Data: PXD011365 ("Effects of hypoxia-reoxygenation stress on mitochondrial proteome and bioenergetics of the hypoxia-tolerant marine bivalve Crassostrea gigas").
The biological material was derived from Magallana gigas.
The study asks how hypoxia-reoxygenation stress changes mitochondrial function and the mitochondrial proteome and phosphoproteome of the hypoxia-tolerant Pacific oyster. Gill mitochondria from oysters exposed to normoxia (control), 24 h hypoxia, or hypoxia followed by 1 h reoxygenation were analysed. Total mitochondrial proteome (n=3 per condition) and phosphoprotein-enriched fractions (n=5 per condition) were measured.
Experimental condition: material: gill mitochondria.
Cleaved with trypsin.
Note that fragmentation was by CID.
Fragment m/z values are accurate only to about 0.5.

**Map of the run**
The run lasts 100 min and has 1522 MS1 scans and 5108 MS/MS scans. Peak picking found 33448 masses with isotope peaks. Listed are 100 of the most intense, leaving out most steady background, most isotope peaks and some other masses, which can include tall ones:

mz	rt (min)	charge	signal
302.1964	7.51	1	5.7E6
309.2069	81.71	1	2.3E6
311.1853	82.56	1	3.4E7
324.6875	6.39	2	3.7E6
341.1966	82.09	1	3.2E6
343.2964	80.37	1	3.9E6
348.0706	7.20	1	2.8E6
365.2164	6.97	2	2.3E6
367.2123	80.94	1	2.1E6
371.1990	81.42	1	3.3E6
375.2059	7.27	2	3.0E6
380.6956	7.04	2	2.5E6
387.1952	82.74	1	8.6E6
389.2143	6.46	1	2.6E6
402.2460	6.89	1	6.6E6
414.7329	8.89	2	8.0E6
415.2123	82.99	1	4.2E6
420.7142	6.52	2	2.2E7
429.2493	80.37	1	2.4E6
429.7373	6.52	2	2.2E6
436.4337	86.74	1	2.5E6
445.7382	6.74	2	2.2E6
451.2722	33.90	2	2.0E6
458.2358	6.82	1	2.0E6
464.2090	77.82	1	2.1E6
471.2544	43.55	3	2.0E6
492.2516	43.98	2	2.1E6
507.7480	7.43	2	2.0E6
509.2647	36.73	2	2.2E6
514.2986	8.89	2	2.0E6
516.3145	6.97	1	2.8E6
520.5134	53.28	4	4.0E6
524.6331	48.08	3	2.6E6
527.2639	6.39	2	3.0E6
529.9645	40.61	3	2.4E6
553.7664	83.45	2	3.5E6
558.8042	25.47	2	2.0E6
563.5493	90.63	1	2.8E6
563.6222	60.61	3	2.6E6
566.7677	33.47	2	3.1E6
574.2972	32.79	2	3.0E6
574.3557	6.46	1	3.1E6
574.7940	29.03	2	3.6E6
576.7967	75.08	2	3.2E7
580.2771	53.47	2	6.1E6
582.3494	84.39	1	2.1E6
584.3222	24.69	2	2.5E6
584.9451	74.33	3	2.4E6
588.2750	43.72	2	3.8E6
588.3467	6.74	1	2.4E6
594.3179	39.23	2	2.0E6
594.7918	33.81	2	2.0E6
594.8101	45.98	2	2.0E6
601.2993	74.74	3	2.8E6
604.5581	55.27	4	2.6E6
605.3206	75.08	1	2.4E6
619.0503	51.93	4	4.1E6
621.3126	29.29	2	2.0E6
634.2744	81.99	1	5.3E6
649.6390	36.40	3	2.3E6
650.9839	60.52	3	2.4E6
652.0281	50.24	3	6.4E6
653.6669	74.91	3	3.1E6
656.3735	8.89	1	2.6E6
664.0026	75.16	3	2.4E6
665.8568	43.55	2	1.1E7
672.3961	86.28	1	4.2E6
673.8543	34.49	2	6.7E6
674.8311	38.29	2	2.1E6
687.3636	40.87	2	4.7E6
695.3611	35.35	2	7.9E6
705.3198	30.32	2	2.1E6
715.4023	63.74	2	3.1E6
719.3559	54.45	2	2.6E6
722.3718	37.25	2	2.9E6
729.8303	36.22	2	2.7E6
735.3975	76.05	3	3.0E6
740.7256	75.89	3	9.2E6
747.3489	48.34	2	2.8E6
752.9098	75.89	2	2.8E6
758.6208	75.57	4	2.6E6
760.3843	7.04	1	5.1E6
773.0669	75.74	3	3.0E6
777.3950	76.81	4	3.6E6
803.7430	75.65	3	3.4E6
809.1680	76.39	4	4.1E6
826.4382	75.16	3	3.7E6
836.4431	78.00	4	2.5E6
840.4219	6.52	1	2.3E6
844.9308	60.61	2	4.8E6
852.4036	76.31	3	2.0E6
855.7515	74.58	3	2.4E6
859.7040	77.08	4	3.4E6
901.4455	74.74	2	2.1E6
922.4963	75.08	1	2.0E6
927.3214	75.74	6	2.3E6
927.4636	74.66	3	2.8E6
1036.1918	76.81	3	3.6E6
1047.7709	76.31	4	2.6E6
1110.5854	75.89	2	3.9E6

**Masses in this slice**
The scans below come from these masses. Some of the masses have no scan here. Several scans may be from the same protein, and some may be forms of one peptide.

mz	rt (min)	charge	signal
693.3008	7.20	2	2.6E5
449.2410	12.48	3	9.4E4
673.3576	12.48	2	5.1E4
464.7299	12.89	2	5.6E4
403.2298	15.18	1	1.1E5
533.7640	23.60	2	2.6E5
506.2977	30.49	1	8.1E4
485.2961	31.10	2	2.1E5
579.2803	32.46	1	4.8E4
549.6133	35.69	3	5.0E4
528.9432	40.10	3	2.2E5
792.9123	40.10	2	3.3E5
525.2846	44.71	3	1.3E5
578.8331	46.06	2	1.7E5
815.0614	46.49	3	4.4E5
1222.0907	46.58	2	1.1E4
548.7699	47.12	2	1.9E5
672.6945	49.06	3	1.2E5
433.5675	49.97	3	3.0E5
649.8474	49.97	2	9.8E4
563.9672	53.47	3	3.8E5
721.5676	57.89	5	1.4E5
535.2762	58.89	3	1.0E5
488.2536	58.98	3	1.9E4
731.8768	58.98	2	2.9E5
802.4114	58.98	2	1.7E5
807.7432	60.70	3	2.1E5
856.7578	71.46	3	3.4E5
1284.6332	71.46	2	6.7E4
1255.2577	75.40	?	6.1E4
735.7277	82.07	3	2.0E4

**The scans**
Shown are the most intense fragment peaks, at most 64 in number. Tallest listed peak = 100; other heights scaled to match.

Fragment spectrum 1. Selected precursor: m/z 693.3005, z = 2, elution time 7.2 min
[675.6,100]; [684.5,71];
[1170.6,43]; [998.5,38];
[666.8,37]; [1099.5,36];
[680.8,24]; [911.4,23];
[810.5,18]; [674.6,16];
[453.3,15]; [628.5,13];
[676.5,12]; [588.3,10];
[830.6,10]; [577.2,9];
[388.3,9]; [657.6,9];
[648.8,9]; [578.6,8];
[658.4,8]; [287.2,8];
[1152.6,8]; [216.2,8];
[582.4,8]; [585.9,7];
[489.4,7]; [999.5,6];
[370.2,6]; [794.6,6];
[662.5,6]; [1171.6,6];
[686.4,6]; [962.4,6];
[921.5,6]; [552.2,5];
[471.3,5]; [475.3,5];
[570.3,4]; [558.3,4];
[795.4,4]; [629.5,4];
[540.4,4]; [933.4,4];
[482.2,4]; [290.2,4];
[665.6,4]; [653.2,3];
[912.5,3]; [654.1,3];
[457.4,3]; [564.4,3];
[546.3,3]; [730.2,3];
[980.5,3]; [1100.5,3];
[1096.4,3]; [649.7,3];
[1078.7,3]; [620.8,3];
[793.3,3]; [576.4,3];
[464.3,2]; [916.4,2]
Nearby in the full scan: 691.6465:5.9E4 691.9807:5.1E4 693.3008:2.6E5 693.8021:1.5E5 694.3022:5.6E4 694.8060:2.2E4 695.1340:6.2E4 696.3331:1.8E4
Ranking:
1. SQATSTNNEYDR - confident, 99%
Ion assignments: y2 at 290.2; y3 at 453.3; y4 at 582.4; y6 at 810.5; y7 at 911.4; y8 at 998.5; y9 at 1099.5; y10 at 1170.6; y10^2 at 585.9; b2 at 216.2; b3 at 287.2; b4 at 388.3; b5 at 475.3; b6 at 576.4; b9 at 933.4; y4-18 at 564.4; y8-18 at 980.5; y10-18 at 1152.6; b4-18 at 370.2; b5-18 at 457.4; b6-18 at 558.3; b9-17 at 916.4; prec-18^2 at 684.5; y7+i at 912.5; y8+i at 999.5; y9+i at 1100.5; y10+i at 1171.6

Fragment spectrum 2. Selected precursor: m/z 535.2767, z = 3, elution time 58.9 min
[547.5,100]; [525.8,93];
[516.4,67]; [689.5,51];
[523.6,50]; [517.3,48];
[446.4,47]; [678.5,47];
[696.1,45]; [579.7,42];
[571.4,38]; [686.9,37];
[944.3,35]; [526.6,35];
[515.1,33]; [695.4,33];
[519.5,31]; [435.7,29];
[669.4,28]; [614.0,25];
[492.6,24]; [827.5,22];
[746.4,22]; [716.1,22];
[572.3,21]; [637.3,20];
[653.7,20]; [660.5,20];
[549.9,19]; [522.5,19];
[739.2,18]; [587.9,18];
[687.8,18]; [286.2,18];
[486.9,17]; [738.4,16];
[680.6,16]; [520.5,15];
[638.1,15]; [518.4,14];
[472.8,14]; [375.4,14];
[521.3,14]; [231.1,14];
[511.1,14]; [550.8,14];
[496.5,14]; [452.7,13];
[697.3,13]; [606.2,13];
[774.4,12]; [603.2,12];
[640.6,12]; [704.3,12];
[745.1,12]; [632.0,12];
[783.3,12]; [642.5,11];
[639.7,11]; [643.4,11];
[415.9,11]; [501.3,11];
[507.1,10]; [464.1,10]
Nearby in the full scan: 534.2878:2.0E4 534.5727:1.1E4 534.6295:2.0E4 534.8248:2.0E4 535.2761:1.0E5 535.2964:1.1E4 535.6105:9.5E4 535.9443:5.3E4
Ranking:
1. VMEQDINNLTASIR - confident, 99%
Ion assignments: y3 at 375.4; y4 at 446.4; y5 at 547.5; y6 at 660.5; y7 at 774.4; y9^2 at 501.3; b2 at 231.1; b5 at 603.2; b7^2 at 415.9; b8 at 944.3; b8^2 at 472.8; b10^2 at 579.7

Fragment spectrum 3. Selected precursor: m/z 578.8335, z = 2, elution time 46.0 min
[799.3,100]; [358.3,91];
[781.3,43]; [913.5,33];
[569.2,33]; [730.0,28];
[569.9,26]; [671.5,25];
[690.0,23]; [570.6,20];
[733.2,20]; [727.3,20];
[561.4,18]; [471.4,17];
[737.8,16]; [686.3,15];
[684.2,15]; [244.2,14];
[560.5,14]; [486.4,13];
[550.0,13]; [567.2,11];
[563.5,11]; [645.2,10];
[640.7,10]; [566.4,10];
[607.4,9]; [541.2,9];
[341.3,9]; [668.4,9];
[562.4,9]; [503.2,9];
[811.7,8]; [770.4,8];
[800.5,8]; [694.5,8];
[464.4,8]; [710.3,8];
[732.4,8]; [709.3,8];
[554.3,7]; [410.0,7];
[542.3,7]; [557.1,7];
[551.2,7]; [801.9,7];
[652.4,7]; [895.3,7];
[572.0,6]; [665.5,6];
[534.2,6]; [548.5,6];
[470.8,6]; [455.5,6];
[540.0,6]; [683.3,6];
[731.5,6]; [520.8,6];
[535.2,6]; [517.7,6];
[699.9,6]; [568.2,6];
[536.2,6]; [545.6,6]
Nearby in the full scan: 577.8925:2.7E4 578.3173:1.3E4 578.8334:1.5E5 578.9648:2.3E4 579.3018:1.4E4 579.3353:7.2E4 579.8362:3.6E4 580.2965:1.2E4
Ranking:
1. GSLEVTVLNPK - confident, 99%
Ion assignments: y2 at 244.2; y3 at 358.3; y4 at 471.4; y6 at 671.5; y7 at 770.4; b5 at 486.4; b7 at 686.3; b8 at 799.3; b9 at 913.5; y3-17 at 341.3; b7-18 at 668.4; prec-18^2 at 569.9; b8+i at 800.5

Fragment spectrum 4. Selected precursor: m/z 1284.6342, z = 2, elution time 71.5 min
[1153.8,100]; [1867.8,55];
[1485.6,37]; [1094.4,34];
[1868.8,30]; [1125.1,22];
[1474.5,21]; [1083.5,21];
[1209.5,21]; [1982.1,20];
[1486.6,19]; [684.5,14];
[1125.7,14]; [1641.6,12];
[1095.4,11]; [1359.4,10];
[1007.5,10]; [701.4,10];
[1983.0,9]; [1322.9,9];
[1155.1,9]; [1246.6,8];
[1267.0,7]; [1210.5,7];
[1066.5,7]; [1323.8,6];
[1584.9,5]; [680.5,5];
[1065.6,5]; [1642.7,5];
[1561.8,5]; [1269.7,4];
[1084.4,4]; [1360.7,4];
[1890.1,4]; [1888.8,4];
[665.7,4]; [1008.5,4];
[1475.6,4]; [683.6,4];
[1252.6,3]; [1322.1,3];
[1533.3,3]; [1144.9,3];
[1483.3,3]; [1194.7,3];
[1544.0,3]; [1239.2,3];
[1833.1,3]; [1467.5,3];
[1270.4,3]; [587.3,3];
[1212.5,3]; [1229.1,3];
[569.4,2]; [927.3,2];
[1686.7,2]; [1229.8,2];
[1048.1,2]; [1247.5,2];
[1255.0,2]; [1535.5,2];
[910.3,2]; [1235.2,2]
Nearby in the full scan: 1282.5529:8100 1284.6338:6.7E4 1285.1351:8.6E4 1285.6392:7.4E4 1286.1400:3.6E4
Ranking:
1. VYGPGLNPEGVYLDSPTEFTVDAK - confident, 99%
Ion assignments: y9 at 1007.5; y10 at 1094.4; y11 at 1209.5; y13 at 1485.6; y15 at 1641.6; y17 at 1867.8; y18 at 1982.1; y19^2 at 1048.1; y21^2 at 1125.1; y22^2 at 1153.8; y23^2 at 1235.2; b6 at 587.3; b7 at 701.4; b9 at 927.3; b11 at 1083.5; b12 at 1246.6; b13 at 1359.4; b14 at 1474.5; b15 at 1561.8; b18 at 1888.8; b11-18 at 1065.6; b11-17 at 1066.5; y9+i at 1008.5; b11+i at 1084.4; y10+i at 1095.4; y11+i at 1210.5; b12+i at 1247.5; b14+i at 1475.6; y13+i at 1486.6; y15+i at 1642.7; y17+i at 1868.8; y18+i at 1983.0

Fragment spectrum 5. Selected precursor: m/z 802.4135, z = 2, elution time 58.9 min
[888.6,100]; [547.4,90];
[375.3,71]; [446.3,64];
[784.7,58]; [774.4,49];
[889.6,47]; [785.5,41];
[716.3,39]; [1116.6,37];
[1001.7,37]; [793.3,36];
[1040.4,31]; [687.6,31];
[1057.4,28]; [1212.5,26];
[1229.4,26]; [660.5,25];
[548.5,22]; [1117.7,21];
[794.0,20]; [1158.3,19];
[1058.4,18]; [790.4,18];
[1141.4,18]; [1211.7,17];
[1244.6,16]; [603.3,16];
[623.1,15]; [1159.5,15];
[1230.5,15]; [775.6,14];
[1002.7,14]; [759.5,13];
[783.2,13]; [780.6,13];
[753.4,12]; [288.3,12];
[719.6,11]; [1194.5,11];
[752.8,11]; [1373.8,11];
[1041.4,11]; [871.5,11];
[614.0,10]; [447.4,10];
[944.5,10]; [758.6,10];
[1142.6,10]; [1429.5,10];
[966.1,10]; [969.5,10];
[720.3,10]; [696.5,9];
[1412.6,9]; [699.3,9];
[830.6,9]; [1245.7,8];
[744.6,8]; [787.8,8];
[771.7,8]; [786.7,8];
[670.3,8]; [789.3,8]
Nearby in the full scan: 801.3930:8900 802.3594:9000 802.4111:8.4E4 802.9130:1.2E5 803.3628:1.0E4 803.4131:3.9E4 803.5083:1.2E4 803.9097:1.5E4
The same neutral mass as scan 2, in a different charge state and at about the same time. Recurring here: scan 2's b5, b8, y3, y4, y5, y6 and y7.
Ranking:
1. VMEQDINNLTASIR - confident, 99%
Ion assignments: y2 at 288.3; y3 at 375.3; y4 at 446.3; y5 at 547.4; y6 at 660.5; y7 at 774.4; y8 at 888.6; y9 at 1001.7; y10 at 1116.6; y11 at 1244.6; y11^2 at 623.1; y12 at 1373.8; y12^2 at 687.6; b5 at 603.3; b6 at 716.3; b8 at 944.5; b9 at 1057.4; y8-17 at 871.5; b6-17 at 699.3; b11-17 at 1212.5; prec-18^2 at 793.3; y4+i at 447.4; y5+i at 548.5; y7+i at 775.6; y8+i at 889.6; y9+i at 1002.7; b9+i at 1058.4; y10+i at 1117.7; y11+i at 1245.7

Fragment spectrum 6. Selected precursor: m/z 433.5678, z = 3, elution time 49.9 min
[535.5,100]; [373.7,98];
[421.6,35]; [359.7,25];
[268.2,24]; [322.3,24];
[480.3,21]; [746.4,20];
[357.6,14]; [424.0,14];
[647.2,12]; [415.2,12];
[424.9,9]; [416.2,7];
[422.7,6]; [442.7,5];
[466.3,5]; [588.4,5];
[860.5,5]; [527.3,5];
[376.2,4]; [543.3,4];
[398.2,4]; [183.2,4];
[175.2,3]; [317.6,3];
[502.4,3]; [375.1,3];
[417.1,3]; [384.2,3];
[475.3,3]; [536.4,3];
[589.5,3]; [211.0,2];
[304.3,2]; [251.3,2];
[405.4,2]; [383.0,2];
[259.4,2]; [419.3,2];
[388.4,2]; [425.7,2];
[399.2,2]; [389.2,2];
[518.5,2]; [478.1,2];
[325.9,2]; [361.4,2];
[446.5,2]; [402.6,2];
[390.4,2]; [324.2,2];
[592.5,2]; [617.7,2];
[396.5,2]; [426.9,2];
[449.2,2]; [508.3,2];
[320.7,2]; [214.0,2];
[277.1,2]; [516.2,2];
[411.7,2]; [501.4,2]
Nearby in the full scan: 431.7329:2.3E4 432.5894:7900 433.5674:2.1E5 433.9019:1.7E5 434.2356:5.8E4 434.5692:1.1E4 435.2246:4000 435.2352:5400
Ranking:
1. EVGEHLVNVFR - confident, 99%
Ion assignments: y1 at 175.2; y2 at 322.3; y9^3 at 357.6; b4 at 415.2; b7-18 at 746.4; b9-18^2 at 480.3; b3-18 or y4^2 at 268.2; y4 or y9^2 at 535.5

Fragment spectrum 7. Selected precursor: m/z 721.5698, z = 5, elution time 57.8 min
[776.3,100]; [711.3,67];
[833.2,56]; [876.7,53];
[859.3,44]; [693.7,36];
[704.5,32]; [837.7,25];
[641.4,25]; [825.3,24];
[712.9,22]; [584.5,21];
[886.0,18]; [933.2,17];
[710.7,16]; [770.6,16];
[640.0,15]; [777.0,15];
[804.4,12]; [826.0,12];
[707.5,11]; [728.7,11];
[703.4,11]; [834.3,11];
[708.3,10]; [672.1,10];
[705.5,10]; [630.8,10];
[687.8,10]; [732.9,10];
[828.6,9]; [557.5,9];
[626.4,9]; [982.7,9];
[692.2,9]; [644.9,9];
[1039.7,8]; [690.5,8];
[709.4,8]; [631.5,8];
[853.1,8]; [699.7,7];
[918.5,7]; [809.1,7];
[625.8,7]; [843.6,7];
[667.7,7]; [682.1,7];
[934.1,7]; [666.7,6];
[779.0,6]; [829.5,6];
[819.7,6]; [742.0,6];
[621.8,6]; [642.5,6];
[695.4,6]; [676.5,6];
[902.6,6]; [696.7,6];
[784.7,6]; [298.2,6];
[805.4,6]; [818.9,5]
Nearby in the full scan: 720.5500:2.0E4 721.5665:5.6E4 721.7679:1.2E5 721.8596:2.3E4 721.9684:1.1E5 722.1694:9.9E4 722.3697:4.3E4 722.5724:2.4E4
Ranking:
1. EKPTPEGYQTFFTPTEVGPHKVEVTYGGSPVPK - fairly confident, 85%
2. none of these - doubtful, 15%
Ion assignments: y7 at 641.4; y8 at 804.4; y20^2 at 1039.7; y20^3 at 693.7; y22^3 at 776.3; y23^3 at 825.3; b8 at 902.6; b11^2 at 640.0; a7 at 711.3; y6 or y17^3 at 584.5; y7+i at 642.5; y8+i at 805.4

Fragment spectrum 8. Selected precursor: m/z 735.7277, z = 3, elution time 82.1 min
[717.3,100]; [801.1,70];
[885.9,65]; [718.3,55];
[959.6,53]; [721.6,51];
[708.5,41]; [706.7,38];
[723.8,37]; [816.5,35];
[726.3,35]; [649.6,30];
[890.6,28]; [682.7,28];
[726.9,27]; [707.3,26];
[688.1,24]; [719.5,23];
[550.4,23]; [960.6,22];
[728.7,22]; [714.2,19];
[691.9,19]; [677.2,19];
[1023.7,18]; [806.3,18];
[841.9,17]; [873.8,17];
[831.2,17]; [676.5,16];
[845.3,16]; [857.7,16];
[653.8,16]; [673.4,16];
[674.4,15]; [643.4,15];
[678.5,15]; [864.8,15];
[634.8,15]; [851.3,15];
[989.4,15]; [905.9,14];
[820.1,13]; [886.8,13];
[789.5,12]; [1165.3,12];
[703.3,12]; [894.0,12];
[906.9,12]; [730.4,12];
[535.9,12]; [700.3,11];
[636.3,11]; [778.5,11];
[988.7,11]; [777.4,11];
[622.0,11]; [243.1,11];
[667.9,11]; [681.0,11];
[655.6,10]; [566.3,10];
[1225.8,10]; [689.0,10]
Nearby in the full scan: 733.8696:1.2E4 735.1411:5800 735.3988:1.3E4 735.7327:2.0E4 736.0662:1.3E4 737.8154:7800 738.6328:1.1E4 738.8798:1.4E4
Ranking:
1. ASQFGIILDDISLTHLTFGR isolated at M+1 - fairly confident, 85%
2. ASQ[+0.9840]FGIILDDISLTHLTFGR - doubtful, 5%
Ion assignments, assuming the first: y6 at 730.4; y12^2 at 688.1; y14^2 at 801.1; y15^2 at 857.7; y16^2 at 885.9; y17^2 at 959.6; y18^2 at 1023.7; b7 at 717.3; b15^2 at 806.3; b7-17 at 700.3; b13-18^2 at 678.5; b7+i at 718.3

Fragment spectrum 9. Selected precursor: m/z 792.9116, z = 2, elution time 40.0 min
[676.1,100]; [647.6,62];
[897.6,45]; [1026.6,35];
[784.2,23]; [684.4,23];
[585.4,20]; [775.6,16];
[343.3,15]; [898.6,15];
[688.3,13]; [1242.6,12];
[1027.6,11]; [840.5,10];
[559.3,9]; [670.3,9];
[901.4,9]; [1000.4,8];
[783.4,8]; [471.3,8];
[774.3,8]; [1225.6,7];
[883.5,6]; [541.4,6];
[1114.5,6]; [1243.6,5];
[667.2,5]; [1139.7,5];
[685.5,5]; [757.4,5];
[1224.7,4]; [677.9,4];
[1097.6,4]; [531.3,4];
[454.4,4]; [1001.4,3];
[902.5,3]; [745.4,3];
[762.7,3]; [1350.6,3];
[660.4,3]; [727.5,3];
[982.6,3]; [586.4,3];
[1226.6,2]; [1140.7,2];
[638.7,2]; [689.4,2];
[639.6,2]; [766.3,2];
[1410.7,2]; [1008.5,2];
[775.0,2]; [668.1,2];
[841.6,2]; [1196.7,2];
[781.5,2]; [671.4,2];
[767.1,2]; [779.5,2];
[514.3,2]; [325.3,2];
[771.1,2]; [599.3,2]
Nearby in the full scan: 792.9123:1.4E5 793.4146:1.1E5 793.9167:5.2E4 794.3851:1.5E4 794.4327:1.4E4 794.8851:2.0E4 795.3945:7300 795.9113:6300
Ranking:
1. AYGPGLEGGVVNQPAR - confident, 99%
Ion assignments: y3 at 343.3; y4 at 471.3; y5 at 585.4; y6 at 684.4; y7 at 783.4; y8 at 840.5; y9 at 897.6; y10 at 1026.6; y11 at 1139.7; y12 at 1196.7; y13^2 at 647.6; y14 at 1350.6; y14^2 at 676.1; y15^2 at 757.4; b6 at 559.3; b7 at 688.3; b8 at 745.4; b10 at 901.4; b11 at 1000.4; b12 at 1114.5; b13 at 1242.6; b15 at 1410.7; y3-18 at 325.3; y7-17 at 766.3; y10-18 at 1008.5; b6-18 at 541.4; b7-18 at 670.3; b8-18 at 727.5; b10-18 at 883.5; b11-18 at 982.6; b12-17 at 1097.6; b13-18 at 1224.7; b13-17 at 1225.6; a6 at 531.3; a7 at 660.4; a9 at 774.3; y5+i at 586.4; b7-18+i at 671.4; y6+i at 685.5; b7+i at 689.4; y8+i at 841.6; y9+i at 898.6; b10+i at 902.5; b11+i at 1001.4; y10+i at 1027.6; y11+i at 1140.7; b13-17+i at 1226.6; b13+i at 1243.6

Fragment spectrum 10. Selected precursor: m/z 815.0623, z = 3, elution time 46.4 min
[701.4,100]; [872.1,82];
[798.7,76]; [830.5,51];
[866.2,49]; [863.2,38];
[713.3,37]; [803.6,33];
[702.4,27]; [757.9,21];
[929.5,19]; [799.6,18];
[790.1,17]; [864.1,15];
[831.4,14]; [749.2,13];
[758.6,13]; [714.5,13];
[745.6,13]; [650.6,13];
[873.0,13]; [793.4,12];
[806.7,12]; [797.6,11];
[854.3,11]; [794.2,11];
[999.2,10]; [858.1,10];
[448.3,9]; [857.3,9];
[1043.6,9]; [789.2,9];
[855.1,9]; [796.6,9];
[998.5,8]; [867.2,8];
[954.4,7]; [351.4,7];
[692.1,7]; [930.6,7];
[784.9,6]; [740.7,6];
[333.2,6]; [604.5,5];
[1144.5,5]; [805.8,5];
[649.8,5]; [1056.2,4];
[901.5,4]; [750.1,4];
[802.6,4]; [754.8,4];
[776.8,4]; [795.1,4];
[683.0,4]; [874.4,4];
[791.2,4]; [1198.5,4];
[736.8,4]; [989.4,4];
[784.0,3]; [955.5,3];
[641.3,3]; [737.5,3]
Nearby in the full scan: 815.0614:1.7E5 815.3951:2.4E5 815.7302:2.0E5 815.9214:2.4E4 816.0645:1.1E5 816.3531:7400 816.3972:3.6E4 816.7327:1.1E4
Ranking:
1. YANQHVPGSPFTTNVEPGVDASR - confident, 99%
Ion assignments: y3 at 333.2; y4 at 448.3; y6 at 604.5; y7 at 701.4; y7^2 at 351.4; y8 at 830.5; y9 at 929.5; y10 at 1043.6; y11 at 1144.5; y14^2 at 745.6; y15^2 at 789.2; y17^2 at 866.2; b6 at 713.3; b9 at 954.4; b11 at 1198.5; b12^2 at 650.6; b14^2 at 757.9; b16^2 at 872.1; b19^2 at 998.5; b20^2 at 1056.2; b7-17 at 793.4; b14-18^2 at 749.2; b15-18^2 at 798.7; b16-18^2 at 863.2; y7+i at 702.4; b6+i at 714.5; y8+i at 831.4; y9+i at 930.6; b9+i at 955.5

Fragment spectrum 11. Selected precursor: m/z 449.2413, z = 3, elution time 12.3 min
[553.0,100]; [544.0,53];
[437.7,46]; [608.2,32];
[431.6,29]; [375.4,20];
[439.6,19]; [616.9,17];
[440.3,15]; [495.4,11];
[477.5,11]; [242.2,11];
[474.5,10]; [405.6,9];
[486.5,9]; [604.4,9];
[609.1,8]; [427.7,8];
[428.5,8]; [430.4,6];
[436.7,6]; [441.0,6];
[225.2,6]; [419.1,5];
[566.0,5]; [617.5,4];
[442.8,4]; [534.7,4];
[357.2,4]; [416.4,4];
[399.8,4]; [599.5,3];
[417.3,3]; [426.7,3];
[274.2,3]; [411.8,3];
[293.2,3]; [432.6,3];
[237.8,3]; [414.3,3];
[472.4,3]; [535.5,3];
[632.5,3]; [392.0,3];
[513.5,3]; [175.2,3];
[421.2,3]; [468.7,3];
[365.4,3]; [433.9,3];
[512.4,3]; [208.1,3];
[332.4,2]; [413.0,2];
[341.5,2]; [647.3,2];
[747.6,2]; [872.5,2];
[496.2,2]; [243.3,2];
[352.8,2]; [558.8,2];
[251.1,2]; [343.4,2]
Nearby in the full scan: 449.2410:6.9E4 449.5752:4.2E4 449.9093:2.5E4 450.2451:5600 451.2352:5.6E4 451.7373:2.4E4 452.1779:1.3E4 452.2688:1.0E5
Ranking:
1. IQDNKDGTVTVR - confident, 99%
Ion assignments: y1 at 175.2; y2 at 274.2; y3 at 375.4; y4 at 474.5; y6 at 632.5; y7 at 747.6; y9^2 at 495.4; y10^2 at 553.0; y11^2 at 616.9; b2 at 242.2; b5 at 599.5; b8 at 872.5; y10-18^2 at 544.0; y11-18^2 at 608.2; b2-17 at 225.2; b9-18^2 at 477.5; b9^2 or y9-18^2 at 486.5

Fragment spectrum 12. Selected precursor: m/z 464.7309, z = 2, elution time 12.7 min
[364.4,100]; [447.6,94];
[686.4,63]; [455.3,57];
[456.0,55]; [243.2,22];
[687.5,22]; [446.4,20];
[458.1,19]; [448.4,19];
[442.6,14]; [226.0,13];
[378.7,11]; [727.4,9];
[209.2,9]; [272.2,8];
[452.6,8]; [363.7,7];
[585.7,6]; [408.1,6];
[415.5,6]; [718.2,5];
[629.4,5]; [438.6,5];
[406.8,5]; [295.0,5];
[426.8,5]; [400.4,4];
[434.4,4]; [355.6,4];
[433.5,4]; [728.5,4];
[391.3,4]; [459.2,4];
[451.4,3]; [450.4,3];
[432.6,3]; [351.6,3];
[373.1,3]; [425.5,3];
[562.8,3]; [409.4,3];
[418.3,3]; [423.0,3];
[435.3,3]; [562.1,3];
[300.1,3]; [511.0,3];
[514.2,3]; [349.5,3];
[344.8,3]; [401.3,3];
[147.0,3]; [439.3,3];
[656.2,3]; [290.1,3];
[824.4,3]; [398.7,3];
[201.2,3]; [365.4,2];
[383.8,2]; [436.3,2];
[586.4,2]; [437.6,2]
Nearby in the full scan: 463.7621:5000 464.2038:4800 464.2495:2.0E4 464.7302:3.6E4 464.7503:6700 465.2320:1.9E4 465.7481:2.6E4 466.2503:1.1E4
Ranking:
1. NQGGYVYK - fairly confident, 90%
Ion assignments: y3 at 409.4; y5 at 629.4; y6 at 686.4; b2 at 243.2; b3 at 300.1; y3-18 at 391.3; b2-17 at 226.0; a3 at 272.2; prec-18^2 at 455.3; y6+i at 687.5

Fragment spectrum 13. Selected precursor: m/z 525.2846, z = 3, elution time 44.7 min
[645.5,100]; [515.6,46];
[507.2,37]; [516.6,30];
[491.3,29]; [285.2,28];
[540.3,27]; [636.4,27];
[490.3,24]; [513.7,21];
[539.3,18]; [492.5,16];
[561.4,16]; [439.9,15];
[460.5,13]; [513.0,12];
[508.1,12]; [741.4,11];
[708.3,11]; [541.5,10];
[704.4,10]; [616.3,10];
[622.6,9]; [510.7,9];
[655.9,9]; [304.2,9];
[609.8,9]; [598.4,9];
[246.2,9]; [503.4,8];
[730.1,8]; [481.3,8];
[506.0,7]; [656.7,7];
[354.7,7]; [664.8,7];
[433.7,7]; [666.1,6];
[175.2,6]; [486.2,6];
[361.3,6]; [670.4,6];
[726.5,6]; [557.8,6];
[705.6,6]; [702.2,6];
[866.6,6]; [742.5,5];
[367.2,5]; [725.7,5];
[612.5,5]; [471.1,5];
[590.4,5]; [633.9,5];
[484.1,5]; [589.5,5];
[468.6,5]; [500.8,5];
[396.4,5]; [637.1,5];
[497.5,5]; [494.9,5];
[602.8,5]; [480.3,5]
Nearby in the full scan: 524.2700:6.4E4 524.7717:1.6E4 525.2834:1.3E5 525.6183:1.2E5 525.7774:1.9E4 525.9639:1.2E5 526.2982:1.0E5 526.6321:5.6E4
Ranking:
1. NGIADKPAVFTVDAR - confident, 99%
Ion assignments: y1 at 175.2; y2 at 246.2; y3 at 361.3; y4 at 460.5; y5 at 561.4; y6 at 708.3; y8^2 at 439.9; y11^2 at 609.8; y12^2 at 645.5; y13^2 at 702.2; b3 at 285.2; b5 at 471.1; b9 at 866.6; b10^2 at 507.2; b11^2 at 557.8; b12-18^2 at 598.4; b13-18^2 at 655.9

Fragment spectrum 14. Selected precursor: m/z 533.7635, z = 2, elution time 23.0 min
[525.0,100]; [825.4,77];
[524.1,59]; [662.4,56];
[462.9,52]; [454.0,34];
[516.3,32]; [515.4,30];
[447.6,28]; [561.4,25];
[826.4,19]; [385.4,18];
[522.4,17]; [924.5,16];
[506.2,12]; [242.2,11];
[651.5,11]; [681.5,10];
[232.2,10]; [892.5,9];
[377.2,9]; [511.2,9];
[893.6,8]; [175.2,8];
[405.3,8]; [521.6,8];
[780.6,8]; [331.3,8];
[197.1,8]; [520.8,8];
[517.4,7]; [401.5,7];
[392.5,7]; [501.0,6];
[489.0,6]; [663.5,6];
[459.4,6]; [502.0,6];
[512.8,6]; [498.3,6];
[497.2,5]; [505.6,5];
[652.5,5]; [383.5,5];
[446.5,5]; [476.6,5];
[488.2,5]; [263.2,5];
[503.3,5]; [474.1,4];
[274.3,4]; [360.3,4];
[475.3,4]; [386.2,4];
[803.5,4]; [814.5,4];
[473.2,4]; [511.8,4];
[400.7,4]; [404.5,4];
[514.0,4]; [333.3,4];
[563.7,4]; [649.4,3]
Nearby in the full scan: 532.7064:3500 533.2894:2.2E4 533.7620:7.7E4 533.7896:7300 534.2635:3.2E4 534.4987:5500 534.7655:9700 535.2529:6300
Ranking:
1. AAVYTDDGVR - confident, 99%
Ion assignments: y1 at 175.2; y2 at 274.3; y3 at 331.3; y5 at 561.4; y6 at 662.4; y7 at 825.4; y8 at 924.5; y8^2 at 462.9; b3 at 242.2; b4 at 405.3; b5 at 506.2; b9 at 892.5; y8-18^2 at 454.0; b5-18 at 488.2; a4 at 377.2; prec-18^2 at 525.0; y6+i at 663.5; y7+i at 826.4

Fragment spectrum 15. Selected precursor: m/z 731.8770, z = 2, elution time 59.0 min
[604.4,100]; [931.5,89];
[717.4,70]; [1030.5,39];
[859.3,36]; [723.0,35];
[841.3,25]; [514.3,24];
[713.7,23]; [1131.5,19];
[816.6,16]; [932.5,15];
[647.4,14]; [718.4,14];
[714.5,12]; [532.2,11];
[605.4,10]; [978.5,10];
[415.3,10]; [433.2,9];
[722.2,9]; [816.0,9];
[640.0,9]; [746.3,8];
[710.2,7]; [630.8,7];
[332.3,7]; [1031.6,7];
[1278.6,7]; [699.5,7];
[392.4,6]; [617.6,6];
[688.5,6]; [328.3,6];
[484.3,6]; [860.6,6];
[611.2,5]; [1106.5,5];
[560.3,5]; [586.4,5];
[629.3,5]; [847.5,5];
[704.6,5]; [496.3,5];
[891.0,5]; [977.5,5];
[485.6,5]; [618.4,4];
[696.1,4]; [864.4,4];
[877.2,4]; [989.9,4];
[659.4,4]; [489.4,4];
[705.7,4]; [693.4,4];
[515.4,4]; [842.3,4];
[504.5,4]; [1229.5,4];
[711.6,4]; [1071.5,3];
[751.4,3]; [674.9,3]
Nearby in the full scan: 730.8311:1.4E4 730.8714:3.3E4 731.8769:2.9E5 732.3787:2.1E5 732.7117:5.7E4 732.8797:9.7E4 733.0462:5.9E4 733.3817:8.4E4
Ranking:
1. SPFTVDVLPDSASK - confident, 99%
Ion assignments: y4 at 392.4; y6 at 604.4; y7 at 717.4; y8 at 816.6; y9 at 931.5; y10 at 1030.5; y11 at 1131.5; y12 at 1278.6; y12^2 at 640.0; y13^2 at 688.5; b3 at 332.3; b4 at 433.2; b5 at 532.2; b6 at 647.4; b7 at 746.3; b8 at 859.3; b10 at 1071.5; b12 at 1229.5; y6-18 at 586.4; b4-18 at 415.3; b5-18 at 514.3; b6-18 at 629.3; b8-18 at 841.3; prec-18^2 at 723.0; b5-18+i at 515.4; y6+i at 605.4; y7+i at 718.4; b8-18+i at 842.3; y9+i at 932.5; y10+i at 1031.6

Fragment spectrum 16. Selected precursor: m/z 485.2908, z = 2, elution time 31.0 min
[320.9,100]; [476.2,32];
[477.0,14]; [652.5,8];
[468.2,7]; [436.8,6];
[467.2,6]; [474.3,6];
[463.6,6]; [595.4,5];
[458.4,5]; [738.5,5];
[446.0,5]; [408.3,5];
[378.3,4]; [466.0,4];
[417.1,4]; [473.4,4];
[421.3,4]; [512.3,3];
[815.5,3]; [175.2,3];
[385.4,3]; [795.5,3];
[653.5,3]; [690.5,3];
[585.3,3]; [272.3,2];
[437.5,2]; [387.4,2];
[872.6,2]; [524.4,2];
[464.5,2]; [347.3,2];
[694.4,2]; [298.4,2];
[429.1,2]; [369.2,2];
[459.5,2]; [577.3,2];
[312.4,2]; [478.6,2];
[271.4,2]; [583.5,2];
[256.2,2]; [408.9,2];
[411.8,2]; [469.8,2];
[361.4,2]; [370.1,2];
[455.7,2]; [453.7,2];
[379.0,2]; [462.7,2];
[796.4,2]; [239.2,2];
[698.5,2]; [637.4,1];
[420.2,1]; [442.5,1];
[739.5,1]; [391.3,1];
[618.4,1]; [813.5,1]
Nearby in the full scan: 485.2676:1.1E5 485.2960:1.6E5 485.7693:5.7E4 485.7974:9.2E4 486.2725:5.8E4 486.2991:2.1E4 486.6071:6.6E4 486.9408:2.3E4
Ranking: no confident match

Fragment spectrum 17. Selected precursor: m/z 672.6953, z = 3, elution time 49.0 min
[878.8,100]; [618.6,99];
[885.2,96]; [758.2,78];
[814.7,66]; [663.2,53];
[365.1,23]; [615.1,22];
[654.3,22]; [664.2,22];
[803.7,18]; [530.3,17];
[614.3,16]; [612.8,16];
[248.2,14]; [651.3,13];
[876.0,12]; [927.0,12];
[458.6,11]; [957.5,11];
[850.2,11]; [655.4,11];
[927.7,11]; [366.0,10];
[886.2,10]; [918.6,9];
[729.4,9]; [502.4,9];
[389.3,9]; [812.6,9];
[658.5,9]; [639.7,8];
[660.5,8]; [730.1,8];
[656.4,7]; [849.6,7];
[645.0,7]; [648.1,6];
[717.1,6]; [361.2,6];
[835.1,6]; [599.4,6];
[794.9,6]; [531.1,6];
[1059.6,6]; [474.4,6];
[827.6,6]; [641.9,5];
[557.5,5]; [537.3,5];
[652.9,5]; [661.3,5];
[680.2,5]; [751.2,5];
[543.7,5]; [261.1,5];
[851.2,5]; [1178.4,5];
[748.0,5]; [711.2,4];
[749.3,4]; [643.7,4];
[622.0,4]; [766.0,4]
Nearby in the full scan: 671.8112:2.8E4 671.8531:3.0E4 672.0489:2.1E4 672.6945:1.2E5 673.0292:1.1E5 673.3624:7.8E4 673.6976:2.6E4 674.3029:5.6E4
Ranking:
1. YPGAIGVGIEGPKEATIDTK - confident, 99%
Ion assignments: y2 at 248.2; y10 at 1059.6; y10^2 at 530.3; y12^2 at 651.3; y13^2 at 680.2; y14^2 at 729.4; y15^2 at 758.2; y16^2 at 814.7; y17^2 at 850.2; y18^2 at 878.8; y19^3 at 618.6; b2 at 261.1; b4 at 389.3; b5 at 502.4; b7 at 658.5; b10 at 957.5; b17^2 at 827.6; b18^2 at 885.2; b18-18^2 at 876.0

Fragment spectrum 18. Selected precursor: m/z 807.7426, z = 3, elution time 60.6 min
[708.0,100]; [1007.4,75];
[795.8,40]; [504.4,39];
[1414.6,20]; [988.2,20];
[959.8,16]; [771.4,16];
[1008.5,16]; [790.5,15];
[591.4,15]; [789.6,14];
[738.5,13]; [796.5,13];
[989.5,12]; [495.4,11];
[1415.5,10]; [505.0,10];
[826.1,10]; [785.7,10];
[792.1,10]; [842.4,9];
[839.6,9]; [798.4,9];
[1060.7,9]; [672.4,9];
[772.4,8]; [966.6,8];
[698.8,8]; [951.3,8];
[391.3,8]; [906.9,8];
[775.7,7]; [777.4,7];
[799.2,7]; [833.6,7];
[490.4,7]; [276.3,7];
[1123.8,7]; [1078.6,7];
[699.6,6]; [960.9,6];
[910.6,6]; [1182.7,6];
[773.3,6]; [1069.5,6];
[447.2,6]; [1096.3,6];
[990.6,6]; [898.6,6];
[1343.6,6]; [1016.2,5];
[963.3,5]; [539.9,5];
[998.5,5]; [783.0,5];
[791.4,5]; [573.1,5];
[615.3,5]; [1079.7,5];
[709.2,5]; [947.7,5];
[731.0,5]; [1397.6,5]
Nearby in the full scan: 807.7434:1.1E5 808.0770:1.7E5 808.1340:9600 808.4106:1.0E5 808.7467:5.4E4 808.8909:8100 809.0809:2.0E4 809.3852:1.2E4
Ranking:
1. VIAYGPGLTN[+0.9840]GNANAPATFTVDTR - leaning, 75%
2. VIAYGPGLTNGN[+0.9840]ANAPATFTVDTR - doubtful, 15%
Ion assignments, assuming the first: y2 at 276.3; y3 at 391.3; y4 at 490.4; y5 at 591.4; y6 at 738.5; y7 at 839.6; y8 at 910.6; y9 at 1007.4; y10 at 1078.6; y10^2 at 539.9; y15^2 at 775.7; y16^2 at 826.1; y19^2 at 959.8; y20^2 at 988.2; y21^2 at 1069.5; b4 at 447.2; b5 at 504.4; b8 at 771.4; b13^2 at 615.3; b14 at 1343.6; b14^2 at 672.4; b15 at 1414.6; b15^2 at 708.0; b17^2 at 792.1; b18^2 at 842.4; b20^2 at 966.6; b21^2 at 1016.2; b17-18^2 at 783.0; b18-18^2 at 833.6; y21-18^2 or y10-18 at 1060.7; b8+i at 772.4; y9+i at 1008.5; y10+i at 1079.7; b15+i at 1415.5

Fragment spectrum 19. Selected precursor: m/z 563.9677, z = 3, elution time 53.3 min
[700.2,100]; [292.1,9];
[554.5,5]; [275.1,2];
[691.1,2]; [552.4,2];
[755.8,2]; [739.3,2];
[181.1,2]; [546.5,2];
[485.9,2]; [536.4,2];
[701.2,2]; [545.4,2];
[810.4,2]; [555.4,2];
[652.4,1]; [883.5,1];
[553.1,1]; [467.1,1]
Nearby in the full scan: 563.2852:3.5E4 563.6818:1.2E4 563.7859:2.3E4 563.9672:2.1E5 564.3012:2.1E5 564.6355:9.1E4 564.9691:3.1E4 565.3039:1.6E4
Ranking:
1. YQPTEIGLHELYVK - tentative, 60%
2. none of these - tentative, 40%
Ion assignments: y12^2 at 700.2; b2 at 292.1; y12-18^2 at 691.1; b2-17 at 275.1

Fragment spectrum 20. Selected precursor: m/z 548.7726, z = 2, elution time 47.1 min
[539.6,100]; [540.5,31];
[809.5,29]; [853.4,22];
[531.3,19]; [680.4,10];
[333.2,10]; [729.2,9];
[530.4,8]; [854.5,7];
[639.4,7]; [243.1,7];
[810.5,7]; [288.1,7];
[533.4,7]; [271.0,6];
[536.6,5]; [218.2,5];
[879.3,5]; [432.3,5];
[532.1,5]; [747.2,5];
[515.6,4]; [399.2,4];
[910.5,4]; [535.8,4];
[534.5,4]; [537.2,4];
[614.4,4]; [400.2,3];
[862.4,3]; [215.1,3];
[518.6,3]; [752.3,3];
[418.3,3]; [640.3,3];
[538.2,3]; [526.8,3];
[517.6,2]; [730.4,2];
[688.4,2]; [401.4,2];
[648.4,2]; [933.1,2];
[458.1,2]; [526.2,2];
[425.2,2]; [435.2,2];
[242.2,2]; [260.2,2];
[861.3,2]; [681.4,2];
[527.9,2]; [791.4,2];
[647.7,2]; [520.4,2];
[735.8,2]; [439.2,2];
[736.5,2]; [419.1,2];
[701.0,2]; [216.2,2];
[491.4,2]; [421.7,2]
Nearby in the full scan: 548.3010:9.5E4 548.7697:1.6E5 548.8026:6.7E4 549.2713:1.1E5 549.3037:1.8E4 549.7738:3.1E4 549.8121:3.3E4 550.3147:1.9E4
Ranking:
1. WTEFTVDAK - confident, 99%
Ion assignments: y2 at 218.2; y3 at 333.2; y4 at 432.3; y5 at 533.4; y6 at 680.4; y7 at 809.5; y8 at 910.5; b7 at 879.3; y7-18 at 791.4; b3-18 at 399.2; b7-18 at 861.3; a2 at 260.2; prec-18^2 at 539.6; y6+i at 681.4; y7+i at 810.5

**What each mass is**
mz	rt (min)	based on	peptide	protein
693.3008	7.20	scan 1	SQATSTNNEYDR	Endoplasmic reticulum transmembrane protein (A0A8W8LTP7)
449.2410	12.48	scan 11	IQDNKDGTVTVR	Filamin-C (K1PW06)
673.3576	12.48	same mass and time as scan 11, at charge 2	IQDNKDGTVTVR	Filamin-C (K1PW06)
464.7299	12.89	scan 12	NQGGYVYK	Filamin-C (K1PW06)
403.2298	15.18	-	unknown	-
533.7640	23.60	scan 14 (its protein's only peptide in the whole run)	AAVYTDDGVR	Calcium uniporter protein (K1QGP7) (rests on one peptide)
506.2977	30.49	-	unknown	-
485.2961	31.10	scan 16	unknown	-
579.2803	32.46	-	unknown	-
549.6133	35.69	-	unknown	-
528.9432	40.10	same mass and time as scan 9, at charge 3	AYGPGLEGGVVNQPAR	Filamin-C (K1PW06)
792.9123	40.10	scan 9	AYGPGLEGGVVNQPAR	Filamin-C (K1PW06)
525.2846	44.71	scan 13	NGIADKPAVFTVDAR	Filamin-C (K1PW06)
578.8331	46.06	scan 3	GSLEVTVLNPK	Filamin-C (K1PW06)
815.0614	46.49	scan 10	YANQHVPGSPFTTNVEPGVDASR	Filamin-C (K1PW06)
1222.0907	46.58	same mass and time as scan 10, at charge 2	YANQHVPGSPFTTNVEPGVDASR	Filamin-C (K1PW06)
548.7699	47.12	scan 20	WTEFTVDAK	Filamin-C (K1PW06)
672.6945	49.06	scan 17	YPGAIGVGIEGPKEATIDTK	Filamin-C (K1PW06)
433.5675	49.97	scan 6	EVGEHLVNVFR	Filamin-C (K1PW06)
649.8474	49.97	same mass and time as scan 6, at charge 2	EVGEHLVNVFR	Filamin-C (K1PW06)
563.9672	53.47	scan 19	YQPTEIGLHELYVK (uncertain)	Filamin-C (K1PW06), if the peptide is right
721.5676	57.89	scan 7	EKPTPEGYQTFFTPTEVGPHKVEVTYGGSPVPK	Filamin-C (K1PW06)
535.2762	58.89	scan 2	VMEQDINNLTASIR	Filamin-C (K1PW06)
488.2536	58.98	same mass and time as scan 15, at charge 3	SPFTVDVLPDSASK	Filamin-C (K1PW06)
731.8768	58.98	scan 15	SPFTVDVLPDSASK	Filamin-C (K1PW06)
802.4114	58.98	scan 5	VMEQDINNLTASIR	Filamin-C (K1PW06)
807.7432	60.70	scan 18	VIAYGPGLTN[+0.9840]GNANAPATFTVDTR (site uncertain)	Filamin-C (K1PW06)
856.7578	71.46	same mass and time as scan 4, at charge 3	VYGPGLNPEGVYLDSPTEFTVDAK	Filamin-C (K1PW06)
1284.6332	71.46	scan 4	VYGPGLNPEGVYLDSPTEFTVDAK	Filamin-C (K1PW06)
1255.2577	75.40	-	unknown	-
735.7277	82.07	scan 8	ASQFGIILDDISLTHLTFGR isolated at M+1	Prohibitin (A0A8W8L3N4)

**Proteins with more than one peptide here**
- Scans 2, 3, 4, 5, 6, 7, 9, 10, 11, 12, 13, 15, 17, 18 and 20: 14 peptides of Filamin-C (CGI_10003521, K1PW06, Magallana gigas). These scans cover residues 365-375, 648-663, 758-766, 990-1036, 1321-1344, 1525-1539, 1543-1562, 1621-1644, 1886-1908, 2173-2184, 2328-2341, 2368-2378 and 2977-2984 of its 3016 residues. Scan 19 may belong here too.